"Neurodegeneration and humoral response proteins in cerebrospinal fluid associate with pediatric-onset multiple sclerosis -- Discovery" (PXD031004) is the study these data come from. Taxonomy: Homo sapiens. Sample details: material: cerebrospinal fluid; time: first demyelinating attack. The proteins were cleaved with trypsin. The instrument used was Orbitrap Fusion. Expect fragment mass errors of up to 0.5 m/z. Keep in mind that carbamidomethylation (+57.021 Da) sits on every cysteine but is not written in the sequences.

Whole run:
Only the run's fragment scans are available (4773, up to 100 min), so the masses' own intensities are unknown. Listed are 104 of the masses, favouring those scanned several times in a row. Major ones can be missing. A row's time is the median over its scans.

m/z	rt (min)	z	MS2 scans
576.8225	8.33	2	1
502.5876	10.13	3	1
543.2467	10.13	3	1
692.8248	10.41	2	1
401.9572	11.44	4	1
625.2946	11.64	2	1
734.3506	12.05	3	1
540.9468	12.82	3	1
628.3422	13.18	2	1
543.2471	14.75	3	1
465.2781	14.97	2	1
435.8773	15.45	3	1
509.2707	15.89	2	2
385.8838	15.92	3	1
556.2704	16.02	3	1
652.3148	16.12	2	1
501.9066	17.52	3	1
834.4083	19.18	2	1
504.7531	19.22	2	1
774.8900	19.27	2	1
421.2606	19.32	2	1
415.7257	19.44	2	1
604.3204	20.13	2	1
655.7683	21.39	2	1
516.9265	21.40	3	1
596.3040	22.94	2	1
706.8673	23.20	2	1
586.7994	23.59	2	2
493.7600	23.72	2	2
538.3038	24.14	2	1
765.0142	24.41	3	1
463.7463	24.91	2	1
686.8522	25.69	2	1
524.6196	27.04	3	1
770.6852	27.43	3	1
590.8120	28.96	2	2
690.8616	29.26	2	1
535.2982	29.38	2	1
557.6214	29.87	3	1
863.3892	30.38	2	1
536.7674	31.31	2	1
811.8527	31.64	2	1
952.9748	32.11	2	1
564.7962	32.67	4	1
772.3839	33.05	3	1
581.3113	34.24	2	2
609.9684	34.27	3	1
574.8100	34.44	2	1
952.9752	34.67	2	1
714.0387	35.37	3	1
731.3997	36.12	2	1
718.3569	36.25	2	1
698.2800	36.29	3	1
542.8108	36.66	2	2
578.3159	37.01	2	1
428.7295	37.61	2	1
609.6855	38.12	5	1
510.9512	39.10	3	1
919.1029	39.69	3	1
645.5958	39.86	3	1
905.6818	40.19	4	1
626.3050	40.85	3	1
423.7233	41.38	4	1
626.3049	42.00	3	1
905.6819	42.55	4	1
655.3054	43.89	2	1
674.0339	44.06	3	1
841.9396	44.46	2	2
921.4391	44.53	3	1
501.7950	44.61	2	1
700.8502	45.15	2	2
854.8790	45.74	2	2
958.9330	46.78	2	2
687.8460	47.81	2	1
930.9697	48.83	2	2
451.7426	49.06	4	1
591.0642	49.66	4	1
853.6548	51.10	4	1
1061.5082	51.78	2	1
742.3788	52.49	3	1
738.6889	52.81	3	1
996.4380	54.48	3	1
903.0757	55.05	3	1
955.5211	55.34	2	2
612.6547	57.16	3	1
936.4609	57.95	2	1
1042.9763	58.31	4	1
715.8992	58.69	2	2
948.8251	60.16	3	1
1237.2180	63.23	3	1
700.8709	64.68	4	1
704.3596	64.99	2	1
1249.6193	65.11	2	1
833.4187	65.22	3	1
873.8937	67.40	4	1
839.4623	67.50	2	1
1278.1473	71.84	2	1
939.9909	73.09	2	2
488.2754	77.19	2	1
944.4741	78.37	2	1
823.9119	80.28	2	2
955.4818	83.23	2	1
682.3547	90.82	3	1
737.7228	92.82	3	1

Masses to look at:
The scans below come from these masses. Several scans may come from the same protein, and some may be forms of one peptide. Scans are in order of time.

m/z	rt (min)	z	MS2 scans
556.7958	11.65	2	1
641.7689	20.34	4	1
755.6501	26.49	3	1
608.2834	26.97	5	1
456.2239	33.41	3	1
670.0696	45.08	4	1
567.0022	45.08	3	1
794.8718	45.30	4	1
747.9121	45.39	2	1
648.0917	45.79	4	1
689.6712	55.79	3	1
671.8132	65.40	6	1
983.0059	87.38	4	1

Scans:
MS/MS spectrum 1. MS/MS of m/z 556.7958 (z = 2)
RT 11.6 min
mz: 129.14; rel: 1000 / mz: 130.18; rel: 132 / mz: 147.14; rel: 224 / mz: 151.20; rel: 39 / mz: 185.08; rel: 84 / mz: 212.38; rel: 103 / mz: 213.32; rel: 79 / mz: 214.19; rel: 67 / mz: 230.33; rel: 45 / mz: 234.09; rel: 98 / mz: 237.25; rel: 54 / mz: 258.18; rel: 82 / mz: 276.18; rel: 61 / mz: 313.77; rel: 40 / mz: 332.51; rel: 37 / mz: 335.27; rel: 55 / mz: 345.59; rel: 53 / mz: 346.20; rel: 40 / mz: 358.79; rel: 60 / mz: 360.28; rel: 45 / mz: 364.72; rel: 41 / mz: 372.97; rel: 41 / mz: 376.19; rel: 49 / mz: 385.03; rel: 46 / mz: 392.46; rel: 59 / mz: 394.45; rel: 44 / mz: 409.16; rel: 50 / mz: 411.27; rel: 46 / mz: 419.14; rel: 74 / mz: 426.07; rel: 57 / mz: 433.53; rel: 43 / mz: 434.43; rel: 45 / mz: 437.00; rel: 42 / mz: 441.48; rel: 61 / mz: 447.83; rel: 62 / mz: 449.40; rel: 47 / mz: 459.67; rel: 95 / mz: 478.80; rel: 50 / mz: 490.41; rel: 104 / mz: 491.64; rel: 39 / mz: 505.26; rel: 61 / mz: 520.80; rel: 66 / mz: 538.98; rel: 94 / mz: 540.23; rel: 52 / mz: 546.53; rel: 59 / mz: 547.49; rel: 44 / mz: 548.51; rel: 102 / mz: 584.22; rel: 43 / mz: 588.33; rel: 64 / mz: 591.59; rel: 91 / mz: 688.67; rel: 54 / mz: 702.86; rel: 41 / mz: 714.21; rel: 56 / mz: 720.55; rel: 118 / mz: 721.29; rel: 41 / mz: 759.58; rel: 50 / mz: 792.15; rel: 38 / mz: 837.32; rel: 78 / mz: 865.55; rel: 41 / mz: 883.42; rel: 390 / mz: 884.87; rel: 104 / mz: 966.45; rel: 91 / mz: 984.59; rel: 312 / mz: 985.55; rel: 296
What it could be: no peptide assigned

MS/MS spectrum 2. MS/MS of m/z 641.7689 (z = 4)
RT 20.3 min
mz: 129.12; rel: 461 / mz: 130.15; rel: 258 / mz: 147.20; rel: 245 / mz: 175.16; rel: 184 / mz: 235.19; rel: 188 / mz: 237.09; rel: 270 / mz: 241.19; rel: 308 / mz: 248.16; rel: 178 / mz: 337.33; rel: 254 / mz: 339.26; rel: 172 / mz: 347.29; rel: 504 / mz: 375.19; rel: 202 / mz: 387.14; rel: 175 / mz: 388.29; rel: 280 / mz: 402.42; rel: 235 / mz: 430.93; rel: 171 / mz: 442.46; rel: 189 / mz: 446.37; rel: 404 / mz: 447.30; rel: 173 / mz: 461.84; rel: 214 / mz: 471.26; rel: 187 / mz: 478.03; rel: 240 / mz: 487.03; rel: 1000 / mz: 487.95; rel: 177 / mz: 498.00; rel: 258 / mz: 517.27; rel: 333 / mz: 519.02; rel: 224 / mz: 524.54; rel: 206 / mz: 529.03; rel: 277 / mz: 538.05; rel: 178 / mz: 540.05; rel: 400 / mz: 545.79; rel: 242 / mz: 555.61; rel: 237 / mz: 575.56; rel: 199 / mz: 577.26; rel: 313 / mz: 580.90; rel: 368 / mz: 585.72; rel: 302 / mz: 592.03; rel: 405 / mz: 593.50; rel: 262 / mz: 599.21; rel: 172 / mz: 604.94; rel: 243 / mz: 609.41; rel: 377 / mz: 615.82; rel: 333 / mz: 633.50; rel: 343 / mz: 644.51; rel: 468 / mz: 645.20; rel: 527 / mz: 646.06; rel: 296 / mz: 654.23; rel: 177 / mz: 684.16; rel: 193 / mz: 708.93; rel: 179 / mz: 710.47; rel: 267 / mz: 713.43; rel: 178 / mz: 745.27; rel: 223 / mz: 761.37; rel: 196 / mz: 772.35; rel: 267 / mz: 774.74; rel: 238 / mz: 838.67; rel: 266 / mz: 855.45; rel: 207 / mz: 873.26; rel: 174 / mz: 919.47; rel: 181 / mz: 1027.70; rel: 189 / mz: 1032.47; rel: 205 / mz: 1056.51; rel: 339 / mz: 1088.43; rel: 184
What it could be: {"GREEHYEEEEEEEEDGAAVAEK": "very strong"}
Protein: Golgi integral membrane protein 4 (GOLIM4, O00461)
Annotated peaks: 645.20 y7 or b10(2+); 347.29 y3; 129.12 y1-18; 446.37 y4; 609.41 b5; 517.27 y5; 772.35 b6; 838.67 b13(2+); 147.20 y1

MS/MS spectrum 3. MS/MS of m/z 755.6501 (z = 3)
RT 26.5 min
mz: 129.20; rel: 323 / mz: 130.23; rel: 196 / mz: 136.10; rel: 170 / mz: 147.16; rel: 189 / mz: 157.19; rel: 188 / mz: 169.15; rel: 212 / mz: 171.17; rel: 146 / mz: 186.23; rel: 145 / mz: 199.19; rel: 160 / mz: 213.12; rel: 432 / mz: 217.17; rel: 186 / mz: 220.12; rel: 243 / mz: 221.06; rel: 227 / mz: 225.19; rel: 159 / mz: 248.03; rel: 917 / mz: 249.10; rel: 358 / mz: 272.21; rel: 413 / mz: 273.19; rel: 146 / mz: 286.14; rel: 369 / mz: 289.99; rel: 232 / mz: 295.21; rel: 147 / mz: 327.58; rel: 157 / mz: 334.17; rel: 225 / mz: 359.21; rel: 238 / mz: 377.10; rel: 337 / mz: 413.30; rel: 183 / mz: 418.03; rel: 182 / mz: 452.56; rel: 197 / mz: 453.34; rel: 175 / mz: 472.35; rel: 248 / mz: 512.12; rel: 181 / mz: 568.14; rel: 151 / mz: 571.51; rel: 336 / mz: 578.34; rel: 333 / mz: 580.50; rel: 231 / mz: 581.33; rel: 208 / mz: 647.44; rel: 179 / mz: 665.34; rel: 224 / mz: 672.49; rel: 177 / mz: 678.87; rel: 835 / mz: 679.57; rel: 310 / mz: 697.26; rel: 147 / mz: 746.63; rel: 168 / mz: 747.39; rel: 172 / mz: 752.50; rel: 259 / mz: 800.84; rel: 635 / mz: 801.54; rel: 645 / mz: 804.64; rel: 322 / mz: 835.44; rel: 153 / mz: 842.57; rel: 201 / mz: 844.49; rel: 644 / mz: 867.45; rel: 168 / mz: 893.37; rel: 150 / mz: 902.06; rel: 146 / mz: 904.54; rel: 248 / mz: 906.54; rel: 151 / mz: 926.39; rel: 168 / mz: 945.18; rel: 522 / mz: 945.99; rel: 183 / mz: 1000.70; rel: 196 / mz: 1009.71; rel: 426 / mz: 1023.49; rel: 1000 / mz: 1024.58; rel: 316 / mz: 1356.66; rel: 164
What it could be: {"SCESNSPFPVHPGTAECCTK": "very strong"}
Protein: Vitamin D-binding protein (GC, P02774)
Annotated peaks: 1023.49 y9; 248.03 y2 or b2; 678.87 y12(2+); 844.49 y15(2+); 800.84 y14(2+); 945.18 y17(2+); 1009.71 y18(2+) or b18(2+); 377.10 b3; 578.34 b5; 129.20 y1-18; 1024.58 y9 13C; 752.50 y13(2+); 220.12 a2; 359.21 b3-18; 665.34 b6; 147.16 y1; 512.12 y9(2+); 926.39 y8; 1356.66 y12; 835.44 y15-18(2+); 568.14 y4; 697.26 y5

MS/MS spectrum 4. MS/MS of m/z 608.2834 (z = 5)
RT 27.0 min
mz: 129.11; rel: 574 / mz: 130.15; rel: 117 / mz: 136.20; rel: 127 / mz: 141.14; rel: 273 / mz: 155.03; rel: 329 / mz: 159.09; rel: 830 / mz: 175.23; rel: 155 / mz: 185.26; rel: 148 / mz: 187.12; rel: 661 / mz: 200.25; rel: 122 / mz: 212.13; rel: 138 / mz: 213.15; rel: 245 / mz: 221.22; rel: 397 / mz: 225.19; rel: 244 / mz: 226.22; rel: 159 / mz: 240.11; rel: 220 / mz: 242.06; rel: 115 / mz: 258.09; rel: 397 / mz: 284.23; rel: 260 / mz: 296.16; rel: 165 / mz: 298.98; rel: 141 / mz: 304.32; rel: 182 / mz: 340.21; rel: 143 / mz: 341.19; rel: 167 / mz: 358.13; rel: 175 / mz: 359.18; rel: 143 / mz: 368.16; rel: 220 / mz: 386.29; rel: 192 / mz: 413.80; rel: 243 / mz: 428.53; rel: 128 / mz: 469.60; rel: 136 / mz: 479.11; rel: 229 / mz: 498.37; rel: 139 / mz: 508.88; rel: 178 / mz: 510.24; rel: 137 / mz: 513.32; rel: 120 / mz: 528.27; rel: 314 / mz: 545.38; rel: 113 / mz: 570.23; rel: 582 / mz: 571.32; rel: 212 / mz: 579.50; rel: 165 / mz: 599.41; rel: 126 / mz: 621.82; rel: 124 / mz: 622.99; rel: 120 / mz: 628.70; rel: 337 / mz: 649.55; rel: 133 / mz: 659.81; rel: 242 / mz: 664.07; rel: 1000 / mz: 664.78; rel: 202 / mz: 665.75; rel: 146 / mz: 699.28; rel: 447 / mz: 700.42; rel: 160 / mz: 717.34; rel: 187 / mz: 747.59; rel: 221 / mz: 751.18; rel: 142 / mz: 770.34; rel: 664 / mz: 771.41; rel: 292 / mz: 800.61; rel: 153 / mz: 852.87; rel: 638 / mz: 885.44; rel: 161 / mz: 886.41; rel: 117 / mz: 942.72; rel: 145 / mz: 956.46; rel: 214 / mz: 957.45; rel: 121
What it could be: {"GEAGAPGEEDIQGPTKADTEKWAEGGGHSR": "strong"}
Protein: Secretogranin-1 (CHGB, P05060)
Annotated peaks: 159.09 imm(W); 770.34 y8; 187.12 b2; 570.23 y6; 699.28 y7; 258.09 b3; 628.70 y18(3+); 771.41 y8 13C; 240.11 b3-18; 368.16 b5-18; 956.46 y9; 571.32 y6 13C; 358.13 a5; 700.42 y7 13C; 175.23 y1; 942.72 y18(2+); 200.25 y3(2+); 957.45 y9 13C; 513.32 y5

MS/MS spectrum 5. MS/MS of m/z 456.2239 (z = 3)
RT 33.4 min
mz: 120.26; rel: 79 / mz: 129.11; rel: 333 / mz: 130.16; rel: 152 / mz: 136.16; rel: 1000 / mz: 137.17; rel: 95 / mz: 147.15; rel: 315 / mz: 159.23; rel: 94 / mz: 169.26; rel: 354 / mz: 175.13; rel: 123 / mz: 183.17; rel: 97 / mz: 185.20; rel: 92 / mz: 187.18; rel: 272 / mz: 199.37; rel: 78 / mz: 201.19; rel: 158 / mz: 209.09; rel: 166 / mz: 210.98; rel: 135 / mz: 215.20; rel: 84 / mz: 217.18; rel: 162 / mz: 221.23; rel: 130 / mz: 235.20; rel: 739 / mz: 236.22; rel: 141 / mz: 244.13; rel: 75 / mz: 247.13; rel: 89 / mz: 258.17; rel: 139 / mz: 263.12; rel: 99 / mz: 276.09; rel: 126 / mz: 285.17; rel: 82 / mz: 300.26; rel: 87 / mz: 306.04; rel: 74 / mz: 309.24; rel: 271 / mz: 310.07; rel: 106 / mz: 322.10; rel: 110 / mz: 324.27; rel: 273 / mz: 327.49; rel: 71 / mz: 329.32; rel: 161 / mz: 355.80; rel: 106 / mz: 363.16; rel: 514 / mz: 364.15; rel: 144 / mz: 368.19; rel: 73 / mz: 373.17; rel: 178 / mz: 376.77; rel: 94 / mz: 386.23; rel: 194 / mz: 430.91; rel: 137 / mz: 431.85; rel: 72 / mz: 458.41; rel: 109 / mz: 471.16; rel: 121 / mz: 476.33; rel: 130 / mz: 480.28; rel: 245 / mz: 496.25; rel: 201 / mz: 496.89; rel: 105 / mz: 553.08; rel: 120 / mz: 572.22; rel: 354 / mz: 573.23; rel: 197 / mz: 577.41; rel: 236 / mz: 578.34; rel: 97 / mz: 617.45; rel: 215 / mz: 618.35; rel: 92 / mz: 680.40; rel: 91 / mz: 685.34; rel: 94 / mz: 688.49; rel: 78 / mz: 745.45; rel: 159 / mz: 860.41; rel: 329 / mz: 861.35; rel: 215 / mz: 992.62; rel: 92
What it could be: {"YVLMDGAHGTFR": "very strong"}
Protein: Protocadherin Fat 2 (FAT2, Q9NYQ8)
Annotated peaks: 136.16 imm(Y); 235.20 a2; 860.41 y8; 309.24 y5(2+); 480.28 y4; 617.45 y5; 861.35 y8 13C; 496.25 y9(2+); 373.17 y7(2+); 745.45 y7; 430.91 y8(2+); 175.13 y1; 553.08 y10(2+); 322.10 y2; 263.12 b2; 618.35 y5 13C; 120.26 imm(F); 688.49 y6

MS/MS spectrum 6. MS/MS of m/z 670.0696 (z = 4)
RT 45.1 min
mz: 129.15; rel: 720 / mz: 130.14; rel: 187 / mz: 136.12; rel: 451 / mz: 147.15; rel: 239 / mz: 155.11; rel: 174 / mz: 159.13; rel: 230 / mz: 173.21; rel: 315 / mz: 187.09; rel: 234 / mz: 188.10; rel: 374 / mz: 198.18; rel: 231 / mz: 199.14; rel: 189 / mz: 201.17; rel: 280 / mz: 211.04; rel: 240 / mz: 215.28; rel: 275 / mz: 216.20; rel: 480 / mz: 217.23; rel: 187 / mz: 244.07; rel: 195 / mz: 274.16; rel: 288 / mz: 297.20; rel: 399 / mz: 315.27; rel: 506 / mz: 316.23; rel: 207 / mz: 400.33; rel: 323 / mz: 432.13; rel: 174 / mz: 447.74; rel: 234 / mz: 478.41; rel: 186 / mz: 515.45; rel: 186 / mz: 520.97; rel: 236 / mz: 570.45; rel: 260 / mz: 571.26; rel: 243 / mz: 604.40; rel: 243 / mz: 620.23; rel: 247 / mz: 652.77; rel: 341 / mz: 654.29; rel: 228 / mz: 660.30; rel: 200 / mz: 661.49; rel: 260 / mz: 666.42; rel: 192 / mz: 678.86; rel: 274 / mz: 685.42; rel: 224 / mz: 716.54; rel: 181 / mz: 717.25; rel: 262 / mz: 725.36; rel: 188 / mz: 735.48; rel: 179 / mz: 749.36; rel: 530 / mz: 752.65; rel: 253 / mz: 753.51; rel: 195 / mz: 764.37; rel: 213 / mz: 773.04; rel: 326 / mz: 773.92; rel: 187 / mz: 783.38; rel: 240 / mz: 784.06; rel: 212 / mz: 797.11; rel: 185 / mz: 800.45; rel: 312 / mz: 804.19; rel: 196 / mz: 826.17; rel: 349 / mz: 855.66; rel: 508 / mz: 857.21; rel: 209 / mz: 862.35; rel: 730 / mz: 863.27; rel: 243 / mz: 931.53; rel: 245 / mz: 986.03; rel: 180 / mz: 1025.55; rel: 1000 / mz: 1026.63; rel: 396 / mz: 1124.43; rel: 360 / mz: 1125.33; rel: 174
What it could be: {"LSEGASYLDHTFPAEKMDDAVAPGR": "strong"}
Protein: Coagulation factor V (F5, P12259)
Annotated peaks: 855.66 y24(3+); 136.12 imm(Y); 400.33 y4; 173.21 a2; 800.45 y8; 201.17 b2; 678.86 y13(2+); 570.45 y6; 661.49 b12(2+); 752.65 y14(2+); 931.53 y9; 685.42 y7

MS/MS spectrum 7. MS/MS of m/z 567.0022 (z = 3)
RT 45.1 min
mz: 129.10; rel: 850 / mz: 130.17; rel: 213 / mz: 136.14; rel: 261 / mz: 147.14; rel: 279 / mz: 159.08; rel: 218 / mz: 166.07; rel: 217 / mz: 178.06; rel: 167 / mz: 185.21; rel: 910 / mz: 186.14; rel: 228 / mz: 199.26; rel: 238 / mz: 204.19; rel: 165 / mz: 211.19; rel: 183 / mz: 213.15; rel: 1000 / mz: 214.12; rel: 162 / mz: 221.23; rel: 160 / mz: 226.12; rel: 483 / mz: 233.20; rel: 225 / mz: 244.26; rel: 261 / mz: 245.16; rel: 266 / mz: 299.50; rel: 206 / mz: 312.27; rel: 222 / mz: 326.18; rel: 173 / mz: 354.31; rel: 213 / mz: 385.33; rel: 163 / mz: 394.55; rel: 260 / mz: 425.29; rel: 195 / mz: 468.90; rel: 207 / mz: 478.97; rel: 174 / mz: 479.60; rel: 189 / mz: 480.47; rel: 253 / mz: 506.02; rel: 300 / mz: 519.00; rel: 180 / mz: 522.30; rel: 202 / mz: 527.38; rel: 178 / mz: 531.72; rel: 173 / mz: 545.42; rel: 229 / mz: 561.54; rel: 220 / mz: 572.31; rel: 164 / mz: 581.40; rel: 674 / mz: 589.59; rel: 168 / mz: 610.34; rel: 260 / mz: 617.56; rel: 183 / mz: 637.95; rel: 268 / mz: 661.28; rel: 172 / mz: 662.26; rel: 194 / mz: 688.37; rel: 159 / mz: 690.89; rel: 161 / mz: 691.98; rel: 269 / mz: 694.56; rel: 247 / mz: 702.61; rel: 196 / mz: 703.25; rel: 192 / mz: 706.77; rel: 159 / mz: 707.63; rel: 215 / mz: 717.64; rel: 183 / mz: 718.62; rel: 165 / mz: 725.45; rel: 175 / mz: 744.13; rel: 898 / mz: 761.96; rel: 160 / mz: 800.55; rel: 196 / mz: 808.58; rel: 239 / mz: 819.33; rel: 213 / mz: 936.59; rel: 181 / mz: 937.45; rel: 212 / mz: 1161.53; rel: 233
What it could be: {"VIVLLPQKTWSSATR": "very strong"}
Protein: Reelin (RELN, P78509)
Annotated peaks: 213.15 b2; 185.21 a2; 744.13 y13(2+); 581.40 y10(2+); 637.95 y11(2+); 694.56 y12(2+); 808.58 y7; 1161.53 y10; 312.27 b3; 159.08 imm(W); 354.31 y6(2+); 468.90 y8(2+); 800.55 y14(2+); 425.29 b4; 936.59 y8

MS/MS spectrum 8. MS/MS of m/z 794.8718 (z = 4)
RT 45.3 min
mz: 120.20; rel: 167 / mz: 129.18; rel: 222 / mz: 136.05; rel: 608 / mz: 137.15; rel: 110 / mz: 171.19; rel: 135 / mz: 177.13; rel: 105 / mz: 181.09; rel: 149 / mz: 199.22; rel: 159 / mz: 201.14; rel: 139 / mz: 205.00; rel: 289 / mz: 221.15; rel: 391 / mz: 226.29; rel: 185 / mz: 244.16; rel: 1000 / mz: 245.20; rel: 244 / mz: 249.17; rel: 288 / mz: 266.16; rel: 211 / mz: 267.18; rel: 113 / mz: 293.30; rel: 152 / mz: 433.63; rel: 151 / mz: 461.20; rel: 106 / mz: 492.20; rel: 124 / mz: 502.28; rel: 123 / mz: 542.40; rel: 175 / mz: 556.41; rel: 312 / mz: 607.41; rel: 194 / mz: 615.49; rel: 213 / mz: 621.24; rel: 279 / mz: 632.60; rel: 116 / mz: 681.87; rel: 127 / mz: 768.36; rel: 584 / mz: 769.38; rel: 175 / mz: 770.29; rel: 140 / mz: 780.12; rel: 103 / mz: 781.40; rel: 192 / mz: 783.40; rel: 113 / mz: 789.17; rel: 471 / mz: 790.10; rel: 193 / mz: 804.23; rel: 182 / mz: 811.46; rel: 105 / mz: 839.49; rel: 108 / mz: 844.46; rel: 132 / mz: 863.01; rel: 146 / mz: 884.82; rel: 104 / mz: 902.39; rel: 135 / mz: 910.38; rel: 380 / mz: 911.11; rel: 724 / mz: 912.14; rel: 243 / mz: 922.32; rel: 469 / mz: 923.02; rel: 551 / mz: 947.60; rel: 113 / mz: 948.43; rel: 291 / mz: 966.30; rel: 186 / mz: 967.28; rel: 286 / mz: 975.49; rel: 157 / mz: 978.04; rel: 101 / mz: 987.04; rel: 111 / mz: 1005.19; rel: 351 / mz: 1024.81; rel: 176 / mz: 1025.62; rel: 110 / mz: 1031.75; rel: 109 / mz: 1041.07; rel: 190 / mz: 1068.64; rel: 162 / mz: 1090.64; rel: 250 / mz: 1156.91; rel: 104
What it could be: {"HQPQ[Deamidated]EFPTYVEPTNDEICEAFRKDPK": "moderate", "HQ[Deamidated]PQEFPTYVEPTNDEICEAFRKDPK": "very weak"}
Protein: Vitamin D-binding protein (GC, P02774)
Annotated peaks for the first candidate: 244.16 y2; 136.05 imm(Y); 768.36 b6; 910.38 y15(2+); 948.43 b8-18 or b16-18(2+); 621.24 b5; 266.16 b2; 1024.81 y17(2+); 769.38 b6 13C; 120.20 imm(F); 844.46 y7-17; 492.20 b4; 811.46 y13(2+)

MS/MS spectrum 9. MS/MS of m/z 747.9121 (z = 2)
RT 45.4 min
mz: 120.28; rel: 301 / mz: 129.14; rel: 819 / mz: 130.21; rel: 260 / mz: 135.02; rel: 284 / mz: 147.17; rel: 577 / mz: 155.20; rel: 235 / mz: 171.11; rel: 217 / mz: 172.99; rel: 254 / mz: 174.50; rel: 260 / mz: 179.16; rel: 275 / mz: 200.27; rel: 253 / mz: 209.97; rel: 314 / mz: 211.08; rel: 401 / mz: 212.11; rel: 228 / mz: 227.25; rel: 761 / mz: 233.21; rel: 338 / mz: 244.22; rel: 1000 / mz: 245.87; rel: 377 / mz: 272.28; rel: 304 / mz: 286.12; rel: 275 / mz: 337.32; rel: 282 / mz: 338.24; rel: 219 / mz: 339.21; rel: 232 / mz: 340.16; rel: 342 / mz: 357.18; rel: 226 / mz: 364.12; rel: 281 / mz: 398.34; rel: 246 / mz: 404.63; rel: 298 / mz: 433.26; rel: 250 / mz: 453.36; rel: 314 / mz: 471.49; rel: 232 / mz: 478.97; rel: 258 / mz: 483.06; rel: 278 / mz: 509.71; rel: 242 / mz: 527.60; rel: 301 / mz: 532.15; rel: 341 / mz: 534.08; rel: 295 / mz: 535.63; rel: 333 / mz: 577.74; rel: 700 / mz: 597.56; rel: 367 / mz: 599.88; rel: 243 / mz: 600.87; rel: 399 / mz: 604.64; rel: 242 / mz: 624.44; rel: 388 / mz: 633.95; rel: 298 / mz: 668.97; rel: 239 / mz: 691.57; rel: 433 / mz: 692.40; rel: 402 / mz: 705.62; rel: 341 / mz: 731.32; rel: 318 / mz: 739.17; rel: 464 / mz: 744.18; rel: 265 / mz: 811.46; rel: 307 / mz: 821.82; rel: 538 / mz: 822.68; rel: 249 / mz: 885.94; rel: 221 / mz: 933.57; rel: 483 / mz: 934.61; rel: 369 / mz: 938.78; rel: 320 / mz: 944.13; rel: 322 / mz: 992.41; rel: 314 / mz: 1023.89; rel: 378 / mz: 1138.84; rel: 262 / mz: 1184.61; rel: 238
What it could be: {"TATCRTVAVKM[Oxidation]LK": "very weak", "EDAIAPRTLPWPK with an M+1 precursor": "very weak"}
Annotated peaks for the first candidate: 147.17 y1; 739.17 precursor-18(2+); 691.57 b6; 705.62 y6; 535.63 y4; 453.36 y8(2+); 155.20 b2-18

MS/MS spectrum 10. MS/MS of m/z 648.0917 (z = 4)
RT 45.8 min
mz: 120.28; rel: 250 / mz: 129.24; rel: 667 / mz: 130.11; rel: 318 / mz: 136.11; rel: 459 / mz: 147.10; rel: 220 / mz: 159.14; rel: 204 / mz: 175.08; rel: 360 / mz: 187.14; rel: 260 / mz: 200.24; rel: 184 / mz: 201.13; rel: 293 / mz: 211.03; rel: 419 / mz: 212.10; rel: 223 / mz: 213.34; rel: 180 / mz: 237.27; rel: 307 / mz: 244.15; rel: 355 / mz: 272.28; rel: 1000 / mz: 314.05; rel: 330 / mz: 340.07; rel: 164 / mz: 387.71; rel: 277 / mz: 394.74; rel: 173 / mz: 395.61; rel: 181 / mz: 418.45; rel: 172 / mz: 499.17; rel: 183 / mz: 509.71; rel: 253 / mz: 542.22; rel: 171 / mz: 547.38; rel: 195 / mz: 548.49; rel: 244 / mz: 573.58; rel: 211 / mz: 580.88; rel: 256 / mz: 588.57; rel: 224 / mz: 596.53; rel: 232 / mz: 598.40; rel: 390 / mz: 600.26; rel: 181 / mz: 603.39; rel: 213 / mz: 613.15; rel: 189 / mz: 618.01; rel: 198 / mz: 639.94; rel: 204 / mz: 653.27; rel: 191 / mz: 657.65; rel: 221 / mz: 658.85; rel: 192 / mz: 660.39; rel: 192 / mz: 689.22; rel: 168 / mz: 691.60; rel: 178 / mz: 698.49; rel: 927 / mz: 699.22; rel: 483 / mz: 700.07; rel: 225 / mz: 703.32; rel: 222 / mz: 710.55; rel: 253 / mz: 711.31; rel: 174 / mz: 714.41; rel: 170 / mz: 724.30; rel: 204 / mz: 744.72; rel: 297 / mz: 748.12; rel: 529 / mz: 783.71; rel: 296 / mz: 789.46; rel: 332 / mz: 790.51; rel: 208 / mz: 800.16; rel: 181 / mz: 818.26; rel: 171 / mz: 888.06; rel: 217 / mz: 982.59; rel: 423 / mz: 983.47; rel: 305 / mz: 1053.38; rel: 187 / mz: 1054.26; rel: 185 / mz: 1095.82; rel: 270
What it could be: {"FSLHPLTGELVVTGHLDRESEPR": "very strong"}
Protein: Protocadherin Fat 2 (FAT2, Q9NYQ8)
Annotated peaks: 272.28 y2; 748.12 y13(2+); 982.59 b9; 175.08 y1; 983.47 b9 13C; 548.49 b10(2+); 1053.38 y19(2+); 499.17 y13(3+)

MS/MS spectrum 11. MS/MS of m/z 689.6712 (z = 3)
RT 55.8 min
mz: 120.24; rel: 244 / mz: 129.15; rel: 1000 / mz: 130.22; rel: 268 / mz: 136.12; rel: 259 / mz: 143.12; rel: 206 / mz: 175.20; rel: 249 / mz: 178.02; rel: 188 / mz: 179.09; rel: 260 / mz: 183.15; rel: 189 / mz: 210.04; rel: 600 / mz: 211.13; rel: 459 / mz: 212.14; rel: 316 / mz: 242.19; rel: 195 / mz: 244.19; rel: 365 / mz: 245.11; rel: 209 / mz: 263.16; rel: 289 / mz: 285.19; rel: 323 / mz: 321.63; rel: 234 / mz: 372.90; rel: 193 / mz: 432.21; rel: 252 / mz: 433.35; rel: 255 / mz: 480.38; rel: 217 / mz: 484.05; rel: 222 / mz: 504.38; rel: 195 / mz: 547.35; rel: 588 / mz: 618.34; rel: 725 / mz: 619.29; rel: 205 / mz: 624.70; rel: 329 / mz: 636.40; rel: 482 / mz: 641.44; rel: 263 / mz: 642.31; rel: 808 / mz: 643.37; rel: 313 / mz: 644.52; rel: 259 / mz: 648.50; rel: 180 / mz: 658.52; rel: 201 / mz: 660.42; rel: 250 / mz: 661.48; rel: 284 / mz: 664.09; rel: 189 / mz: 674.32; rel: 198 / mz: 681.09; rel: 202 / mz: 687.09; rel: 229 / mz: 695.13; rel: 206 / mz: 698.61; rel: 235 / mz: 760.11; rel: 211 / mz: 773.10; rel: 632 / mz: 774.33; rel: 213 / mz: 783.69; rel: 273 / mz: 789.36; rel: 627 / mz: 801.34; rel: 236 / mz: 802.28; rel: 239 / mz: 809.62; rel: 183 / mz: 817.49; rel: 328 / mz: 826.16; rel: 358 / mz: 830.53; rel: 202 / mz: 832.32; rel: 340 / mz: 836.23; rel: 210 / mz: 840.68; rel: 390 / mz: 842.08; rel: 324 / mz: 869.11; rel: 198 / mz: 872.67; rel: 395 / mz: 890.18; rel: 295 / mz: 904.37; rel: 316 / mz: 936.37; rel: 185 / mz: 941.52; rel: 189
What it could be: {"HFFVELSTDSSGAAAGMALR": "very strong"}
Protein: Seizure protein 6 homolog (SEZ6, Q53EL9)
Annotated peaks: 642.31 b5-18; 618.34 y6; 789.36 b16(2+); 547.35 y5; 817.49 y9; 285.19 b2; 904.37 y10; 643.37 b5-18 13C; 432.21 b3; 660.42 b5; 175.20 y1; 120.24 imm(F); 143.12 b2(2+); 619.29 y6 13C

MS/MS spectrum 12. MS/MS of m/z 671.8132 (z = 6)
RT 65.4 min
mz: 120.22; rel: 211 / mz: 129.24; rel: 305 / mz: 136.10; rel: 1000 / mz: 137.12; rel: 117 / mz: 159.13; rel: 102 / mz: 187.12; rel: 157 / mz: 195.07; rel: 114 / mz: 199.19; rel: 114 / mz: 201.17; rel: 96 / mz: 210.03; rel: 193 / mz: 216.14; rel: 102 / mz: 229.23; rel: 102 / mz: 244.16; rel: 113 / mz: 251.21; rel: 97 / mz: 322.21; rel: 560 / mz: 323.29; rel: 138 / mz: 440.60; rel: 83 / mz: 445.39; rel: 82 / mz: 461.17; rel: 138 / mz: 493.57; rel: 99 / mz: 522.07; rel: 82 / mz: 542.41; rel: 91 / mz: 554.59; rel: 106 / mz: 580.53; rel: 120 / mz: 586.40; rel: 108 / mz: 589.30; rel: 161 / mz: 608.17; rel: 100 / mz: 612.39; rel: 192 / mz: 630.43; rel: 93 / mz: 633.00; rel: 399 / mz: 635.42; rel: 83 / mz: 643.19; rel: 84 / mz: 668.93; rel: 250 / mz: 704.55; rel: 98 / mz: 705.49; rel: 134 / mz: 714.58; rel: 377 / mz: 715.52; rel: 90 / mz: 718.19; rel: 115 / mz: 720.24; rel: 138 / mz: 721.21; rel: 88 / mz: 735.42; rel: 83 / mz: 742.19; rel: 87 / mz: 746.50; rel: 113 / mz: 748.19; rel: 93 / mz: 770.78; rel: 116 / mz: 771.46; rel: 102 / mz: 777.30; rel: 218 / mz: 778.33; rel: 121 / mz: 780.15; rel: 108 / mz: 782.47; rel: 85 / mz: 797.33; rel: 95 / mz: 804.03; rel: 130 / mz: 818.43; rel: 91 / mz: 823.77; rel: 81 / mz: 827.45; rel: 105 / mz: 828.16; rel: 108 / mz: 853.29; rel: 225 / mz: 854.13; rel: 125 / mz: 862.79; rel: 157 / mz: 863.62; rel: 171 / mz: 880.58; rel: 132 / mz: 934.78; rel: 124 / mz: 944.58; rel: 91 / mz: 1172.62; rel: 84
What it could be: {"SPHWGSTYSVSVVETDYDQYALLYSQGSKGPGEDFR": "strong"}
Protein: Prostaglandin-H2 D-isomerase (PTGDS, P41222)
Annotated peaks: 136.10 imm(Y); 322.21 y2; 633.00 y12(2+); 714.58 y13(2+); 668.93 precursor-18(6+); 777.30 y7; 120.22 imm(F); 589.30 y11(2+); 720.24 y6; 880.58 y23(3+); 804.03 y21(3+); 778.33 y7 13C; 827.45 y15(2+); 159.13 imm(W); 944.58 y17(2+)

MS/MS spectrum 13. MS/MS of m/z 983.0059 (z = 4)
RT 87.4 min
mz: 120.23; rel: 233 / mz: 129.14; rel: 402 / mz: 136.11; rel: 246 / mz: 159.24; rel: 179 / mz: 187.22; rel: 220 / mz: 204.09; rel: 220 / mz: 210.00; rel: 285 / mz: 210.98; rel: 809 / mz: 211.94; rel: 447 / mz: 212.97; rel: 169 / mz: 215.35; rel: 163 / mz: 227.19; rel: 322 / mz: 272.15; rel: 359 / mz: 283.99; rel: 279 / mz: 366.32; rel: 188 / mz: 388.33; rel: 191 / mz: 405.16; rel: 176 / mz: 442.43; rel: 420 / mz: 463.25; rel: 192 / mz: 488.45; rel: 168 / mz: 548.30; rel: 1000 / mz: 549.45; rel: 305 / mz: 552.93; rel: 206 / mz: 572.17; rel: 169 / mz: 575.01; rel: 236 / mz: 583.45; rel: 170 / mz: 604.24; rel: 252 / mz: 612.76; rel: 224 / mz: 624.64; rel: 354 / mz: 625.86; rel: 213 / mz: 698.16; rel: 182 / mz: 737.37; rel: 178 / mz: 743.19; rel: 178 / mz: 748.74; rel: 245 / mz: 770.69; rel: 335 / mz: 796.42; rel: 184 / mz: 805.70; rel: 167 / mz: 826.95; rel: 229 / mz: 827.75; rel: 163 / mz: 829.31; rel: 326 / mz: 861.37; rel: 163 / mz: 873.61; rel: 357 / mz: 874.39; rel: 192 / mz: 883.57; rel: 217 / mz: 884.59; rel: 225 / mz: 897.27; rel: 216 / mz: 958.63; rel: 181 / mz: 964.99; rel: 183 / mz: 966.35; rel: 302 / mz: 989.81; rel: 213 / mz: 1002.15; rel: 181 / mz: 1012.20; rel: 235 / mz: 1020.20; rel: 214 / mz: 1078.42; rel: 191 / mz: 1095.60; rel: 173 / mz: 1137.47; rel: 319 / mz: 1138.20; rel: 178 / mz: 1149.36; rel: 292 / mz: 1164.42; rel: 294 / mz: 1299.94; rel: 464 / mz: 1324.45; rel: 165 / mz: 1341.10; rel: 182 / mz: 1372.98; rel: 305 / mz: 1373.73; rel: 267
What it could be: {"ITSWMEPIVKFPGAVDGATYILVMVDPDAPSRAEPR": "strong"}
Protein: Phosphatidylethanolamine-binding protein 4 (PEBP4, Q96S96)
Annotated peaks: 548.30 y10(2+); 442.43 y8(2+); 272.15 y2; 770.69 y14(2+) or b14-18(2+); 829.31 b15(2+); 1137.47 y21(2+); 1372.98 y26(2+); 136.11 imm(Y); 120.23 imm(F); 826.95 y15(2+); 187.22 a2; 883.57 y8; 964.99 y17(2+); 958.63 b8 or y27(3+); 159.24 imm(W); 1095.60 y10; 488.45 b4

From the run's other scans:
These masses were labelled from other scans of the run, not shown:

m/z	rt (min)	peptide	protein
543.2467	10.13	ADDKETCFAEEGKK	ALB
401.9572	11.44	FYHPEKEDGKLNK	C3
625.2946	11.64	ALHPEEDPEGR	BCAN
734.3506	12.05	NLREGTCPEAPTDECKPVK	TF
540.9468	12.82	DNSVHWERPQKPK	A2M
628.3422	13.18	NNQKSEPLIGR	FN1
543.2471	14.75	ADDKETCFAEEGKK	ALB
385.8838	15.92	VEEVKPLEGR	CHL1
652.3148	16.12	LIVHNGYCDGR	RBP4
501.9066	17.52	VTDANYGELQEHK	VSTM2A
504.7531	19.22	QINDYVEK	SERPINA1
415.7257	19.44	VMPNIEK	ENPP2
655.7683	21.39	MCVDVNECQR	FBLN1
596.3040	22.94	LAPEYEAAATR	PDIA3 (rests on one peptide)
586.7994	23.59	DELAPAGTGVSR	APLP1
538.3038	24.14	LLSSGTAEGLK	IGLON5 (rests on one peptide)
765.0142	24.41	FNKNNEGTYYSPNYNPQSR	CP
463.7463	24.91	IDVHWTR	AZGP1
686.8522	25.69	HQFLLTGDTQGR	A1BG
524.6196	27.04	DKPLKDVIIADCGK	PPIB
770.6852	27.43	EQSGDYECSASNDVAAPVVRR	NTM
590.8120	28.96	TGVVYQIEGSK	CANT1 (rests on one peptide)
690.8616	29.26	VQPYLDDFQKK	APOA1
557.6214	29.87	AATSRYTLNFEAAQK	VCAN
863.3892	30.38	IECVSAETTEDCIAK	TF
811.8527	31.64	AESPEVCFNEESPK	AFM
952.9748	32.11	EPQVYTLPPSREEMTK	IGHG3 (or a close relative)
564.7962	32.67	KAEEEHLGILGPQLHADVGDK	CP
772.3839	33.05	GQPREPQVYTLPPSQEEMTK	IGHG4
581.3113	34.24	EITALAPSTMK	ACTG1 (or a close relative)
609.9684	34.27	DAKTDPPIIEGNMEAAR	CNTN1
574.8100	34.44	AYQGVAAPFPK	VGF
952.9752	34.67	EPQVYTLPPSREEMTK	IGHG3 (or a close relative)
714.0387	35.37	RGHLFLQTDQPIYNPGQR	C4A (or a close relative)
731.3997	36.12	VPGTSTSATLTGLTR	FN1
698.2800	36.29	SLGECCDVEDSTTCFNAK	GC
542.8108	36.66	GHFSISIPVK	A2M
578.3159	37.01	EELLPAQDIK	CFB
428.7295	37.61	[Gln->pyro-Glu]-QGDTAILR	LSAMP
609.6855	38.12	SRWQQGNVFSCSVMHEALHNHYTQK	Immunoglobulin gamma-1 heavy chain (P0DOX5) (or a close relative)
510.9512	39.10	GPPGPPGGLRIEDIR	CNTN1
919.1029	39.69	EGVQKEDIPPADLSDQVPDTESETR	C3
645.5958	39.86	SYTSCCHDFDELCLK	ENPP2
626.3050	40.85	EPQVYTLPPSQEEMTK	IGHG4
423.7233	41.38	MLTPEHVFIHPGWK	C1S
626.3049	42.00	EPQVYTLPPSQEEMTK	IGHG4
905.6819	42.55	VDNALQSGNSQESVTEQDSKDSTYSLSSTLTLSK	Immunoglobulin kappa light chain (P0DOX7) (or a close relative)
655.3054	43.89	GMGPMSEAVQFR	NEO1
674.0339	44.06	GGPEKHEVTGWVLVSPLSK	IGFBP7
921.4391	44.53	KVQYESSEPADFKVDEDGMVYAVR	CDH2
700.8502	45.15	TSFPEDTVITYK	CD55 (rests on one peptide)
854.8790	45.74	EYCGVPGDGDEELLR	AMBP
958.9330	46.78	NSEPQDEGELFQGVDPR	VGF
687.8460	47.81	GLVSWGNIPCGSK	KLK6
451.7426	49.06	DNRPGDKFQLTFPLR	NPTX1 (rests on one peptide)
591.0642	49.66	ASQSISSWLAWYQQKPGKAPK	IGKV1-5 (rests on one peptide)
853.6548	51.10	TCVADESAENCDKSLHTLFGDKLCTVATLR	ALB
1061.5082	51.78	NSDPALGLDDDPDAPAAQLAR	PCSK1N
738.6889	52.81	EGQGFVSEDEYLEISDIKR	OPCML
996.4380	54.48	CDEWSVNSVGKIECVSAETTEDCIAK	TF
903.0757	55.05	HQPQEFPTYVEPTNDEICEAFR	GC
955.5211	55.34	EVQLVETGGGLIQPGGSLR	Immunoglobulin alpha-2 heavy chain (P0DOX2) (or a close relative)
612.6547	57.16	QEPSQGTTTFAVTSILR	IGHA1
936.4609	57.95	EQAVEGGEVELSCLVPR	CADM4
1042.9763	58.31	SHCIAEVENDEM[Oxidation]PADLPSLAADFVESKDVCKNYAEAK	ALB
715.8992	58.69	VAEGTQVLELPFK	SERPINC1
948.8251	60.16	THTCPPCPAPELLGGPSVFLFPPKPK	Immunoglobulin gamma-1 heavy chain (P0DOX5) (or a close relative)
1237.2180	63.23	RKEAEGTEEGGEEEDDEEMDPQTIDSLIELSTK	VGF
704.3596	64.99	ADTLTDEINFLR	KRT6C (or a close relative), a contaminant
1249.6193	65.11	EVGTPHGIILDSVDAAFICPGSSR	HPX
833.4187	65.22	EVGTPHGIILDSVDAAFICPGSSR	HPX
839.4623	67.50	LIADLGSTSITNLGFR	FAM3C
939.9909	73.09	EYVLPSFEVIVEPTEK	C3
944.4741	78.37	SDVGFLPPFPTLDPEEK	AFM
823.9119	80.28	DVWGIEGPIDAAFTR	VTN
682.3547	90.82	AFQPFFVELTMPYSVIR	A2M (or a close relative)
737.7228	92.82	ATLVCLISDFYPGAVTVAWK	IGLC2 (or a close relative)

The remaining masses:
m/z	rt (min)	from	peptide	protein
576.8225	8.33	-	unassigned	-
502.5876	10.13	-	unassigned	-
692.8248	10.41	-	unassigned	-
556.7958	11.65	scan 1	unassigned	-
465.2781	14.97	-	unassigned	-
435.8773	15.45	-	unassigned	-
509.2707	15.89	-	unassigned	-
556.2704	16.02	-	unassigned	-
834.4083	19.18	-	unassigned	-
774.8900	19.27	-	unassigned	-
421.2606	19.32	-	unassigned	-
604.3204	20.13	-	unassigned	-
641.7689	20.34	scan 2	GREEHYEEEEEEEEDGAAVAEK	GOLIM4
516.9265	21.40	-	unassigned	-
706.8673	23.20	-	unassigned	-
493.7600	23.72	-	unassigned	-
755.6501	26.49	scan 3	SCESNSPFPVHPGTAECCTK	GC
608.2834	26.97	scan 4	GEAGAPGEEDIQGPTKADTEKWAEGGGHSR	CHGB
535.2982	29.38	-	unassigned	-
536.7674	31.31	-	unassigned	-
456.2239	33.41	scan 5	YVLMDGAHGTFR	FAT2
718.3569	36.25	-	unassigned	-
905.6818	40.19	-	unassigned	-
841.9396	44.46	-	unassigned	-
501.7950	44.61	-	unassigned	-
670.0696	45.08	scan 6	LSEGASYLDHTFPAEKMDDAVAPGR	F5
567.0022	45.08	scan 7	VIVLLPQKTWSSATR	RELN
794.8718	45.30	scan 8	HQPQ[Deamidated]EFPTYVEPTNDEICEAFRKDPK (site uncertain)	GC
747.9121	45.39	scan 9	TATCRTVAVKM[Oxidation]LK (only a guess)	-
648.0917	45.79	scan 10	FSLHPLTGELVVTGHLDRESEPR	FAT2
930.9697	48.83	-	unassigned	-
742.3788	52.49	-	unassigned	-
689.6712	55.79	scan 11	HFFVELSTDSSGAAAGMALR	SEZ6
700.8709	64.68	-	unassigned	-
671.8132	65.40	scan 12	SPHWGSTYSVSVVETDYDQYALLYSQGSKGPGEDFR	PTGDS
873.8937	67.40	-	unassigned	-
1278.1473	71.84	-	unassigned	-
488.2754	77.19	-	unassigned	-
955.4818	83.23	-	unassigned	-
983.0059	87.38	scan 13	ITSWMEPIVKFPGAVDGATYILVMVDPDAPSRAEPR	PEBP4

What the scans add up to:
- Scans 3 and 8: 2 peptides of Vitamin D-binding protein (GC, P02774). These scans cover residues 95-114 and 128-153 of its 474 residues.
- Scans 5 and 10: 2 peptides of Protocadherin Fat 2 (FAT2, Q9NYQ8). These scans cover residues 866-888 and 962-973 of its 4349 residues.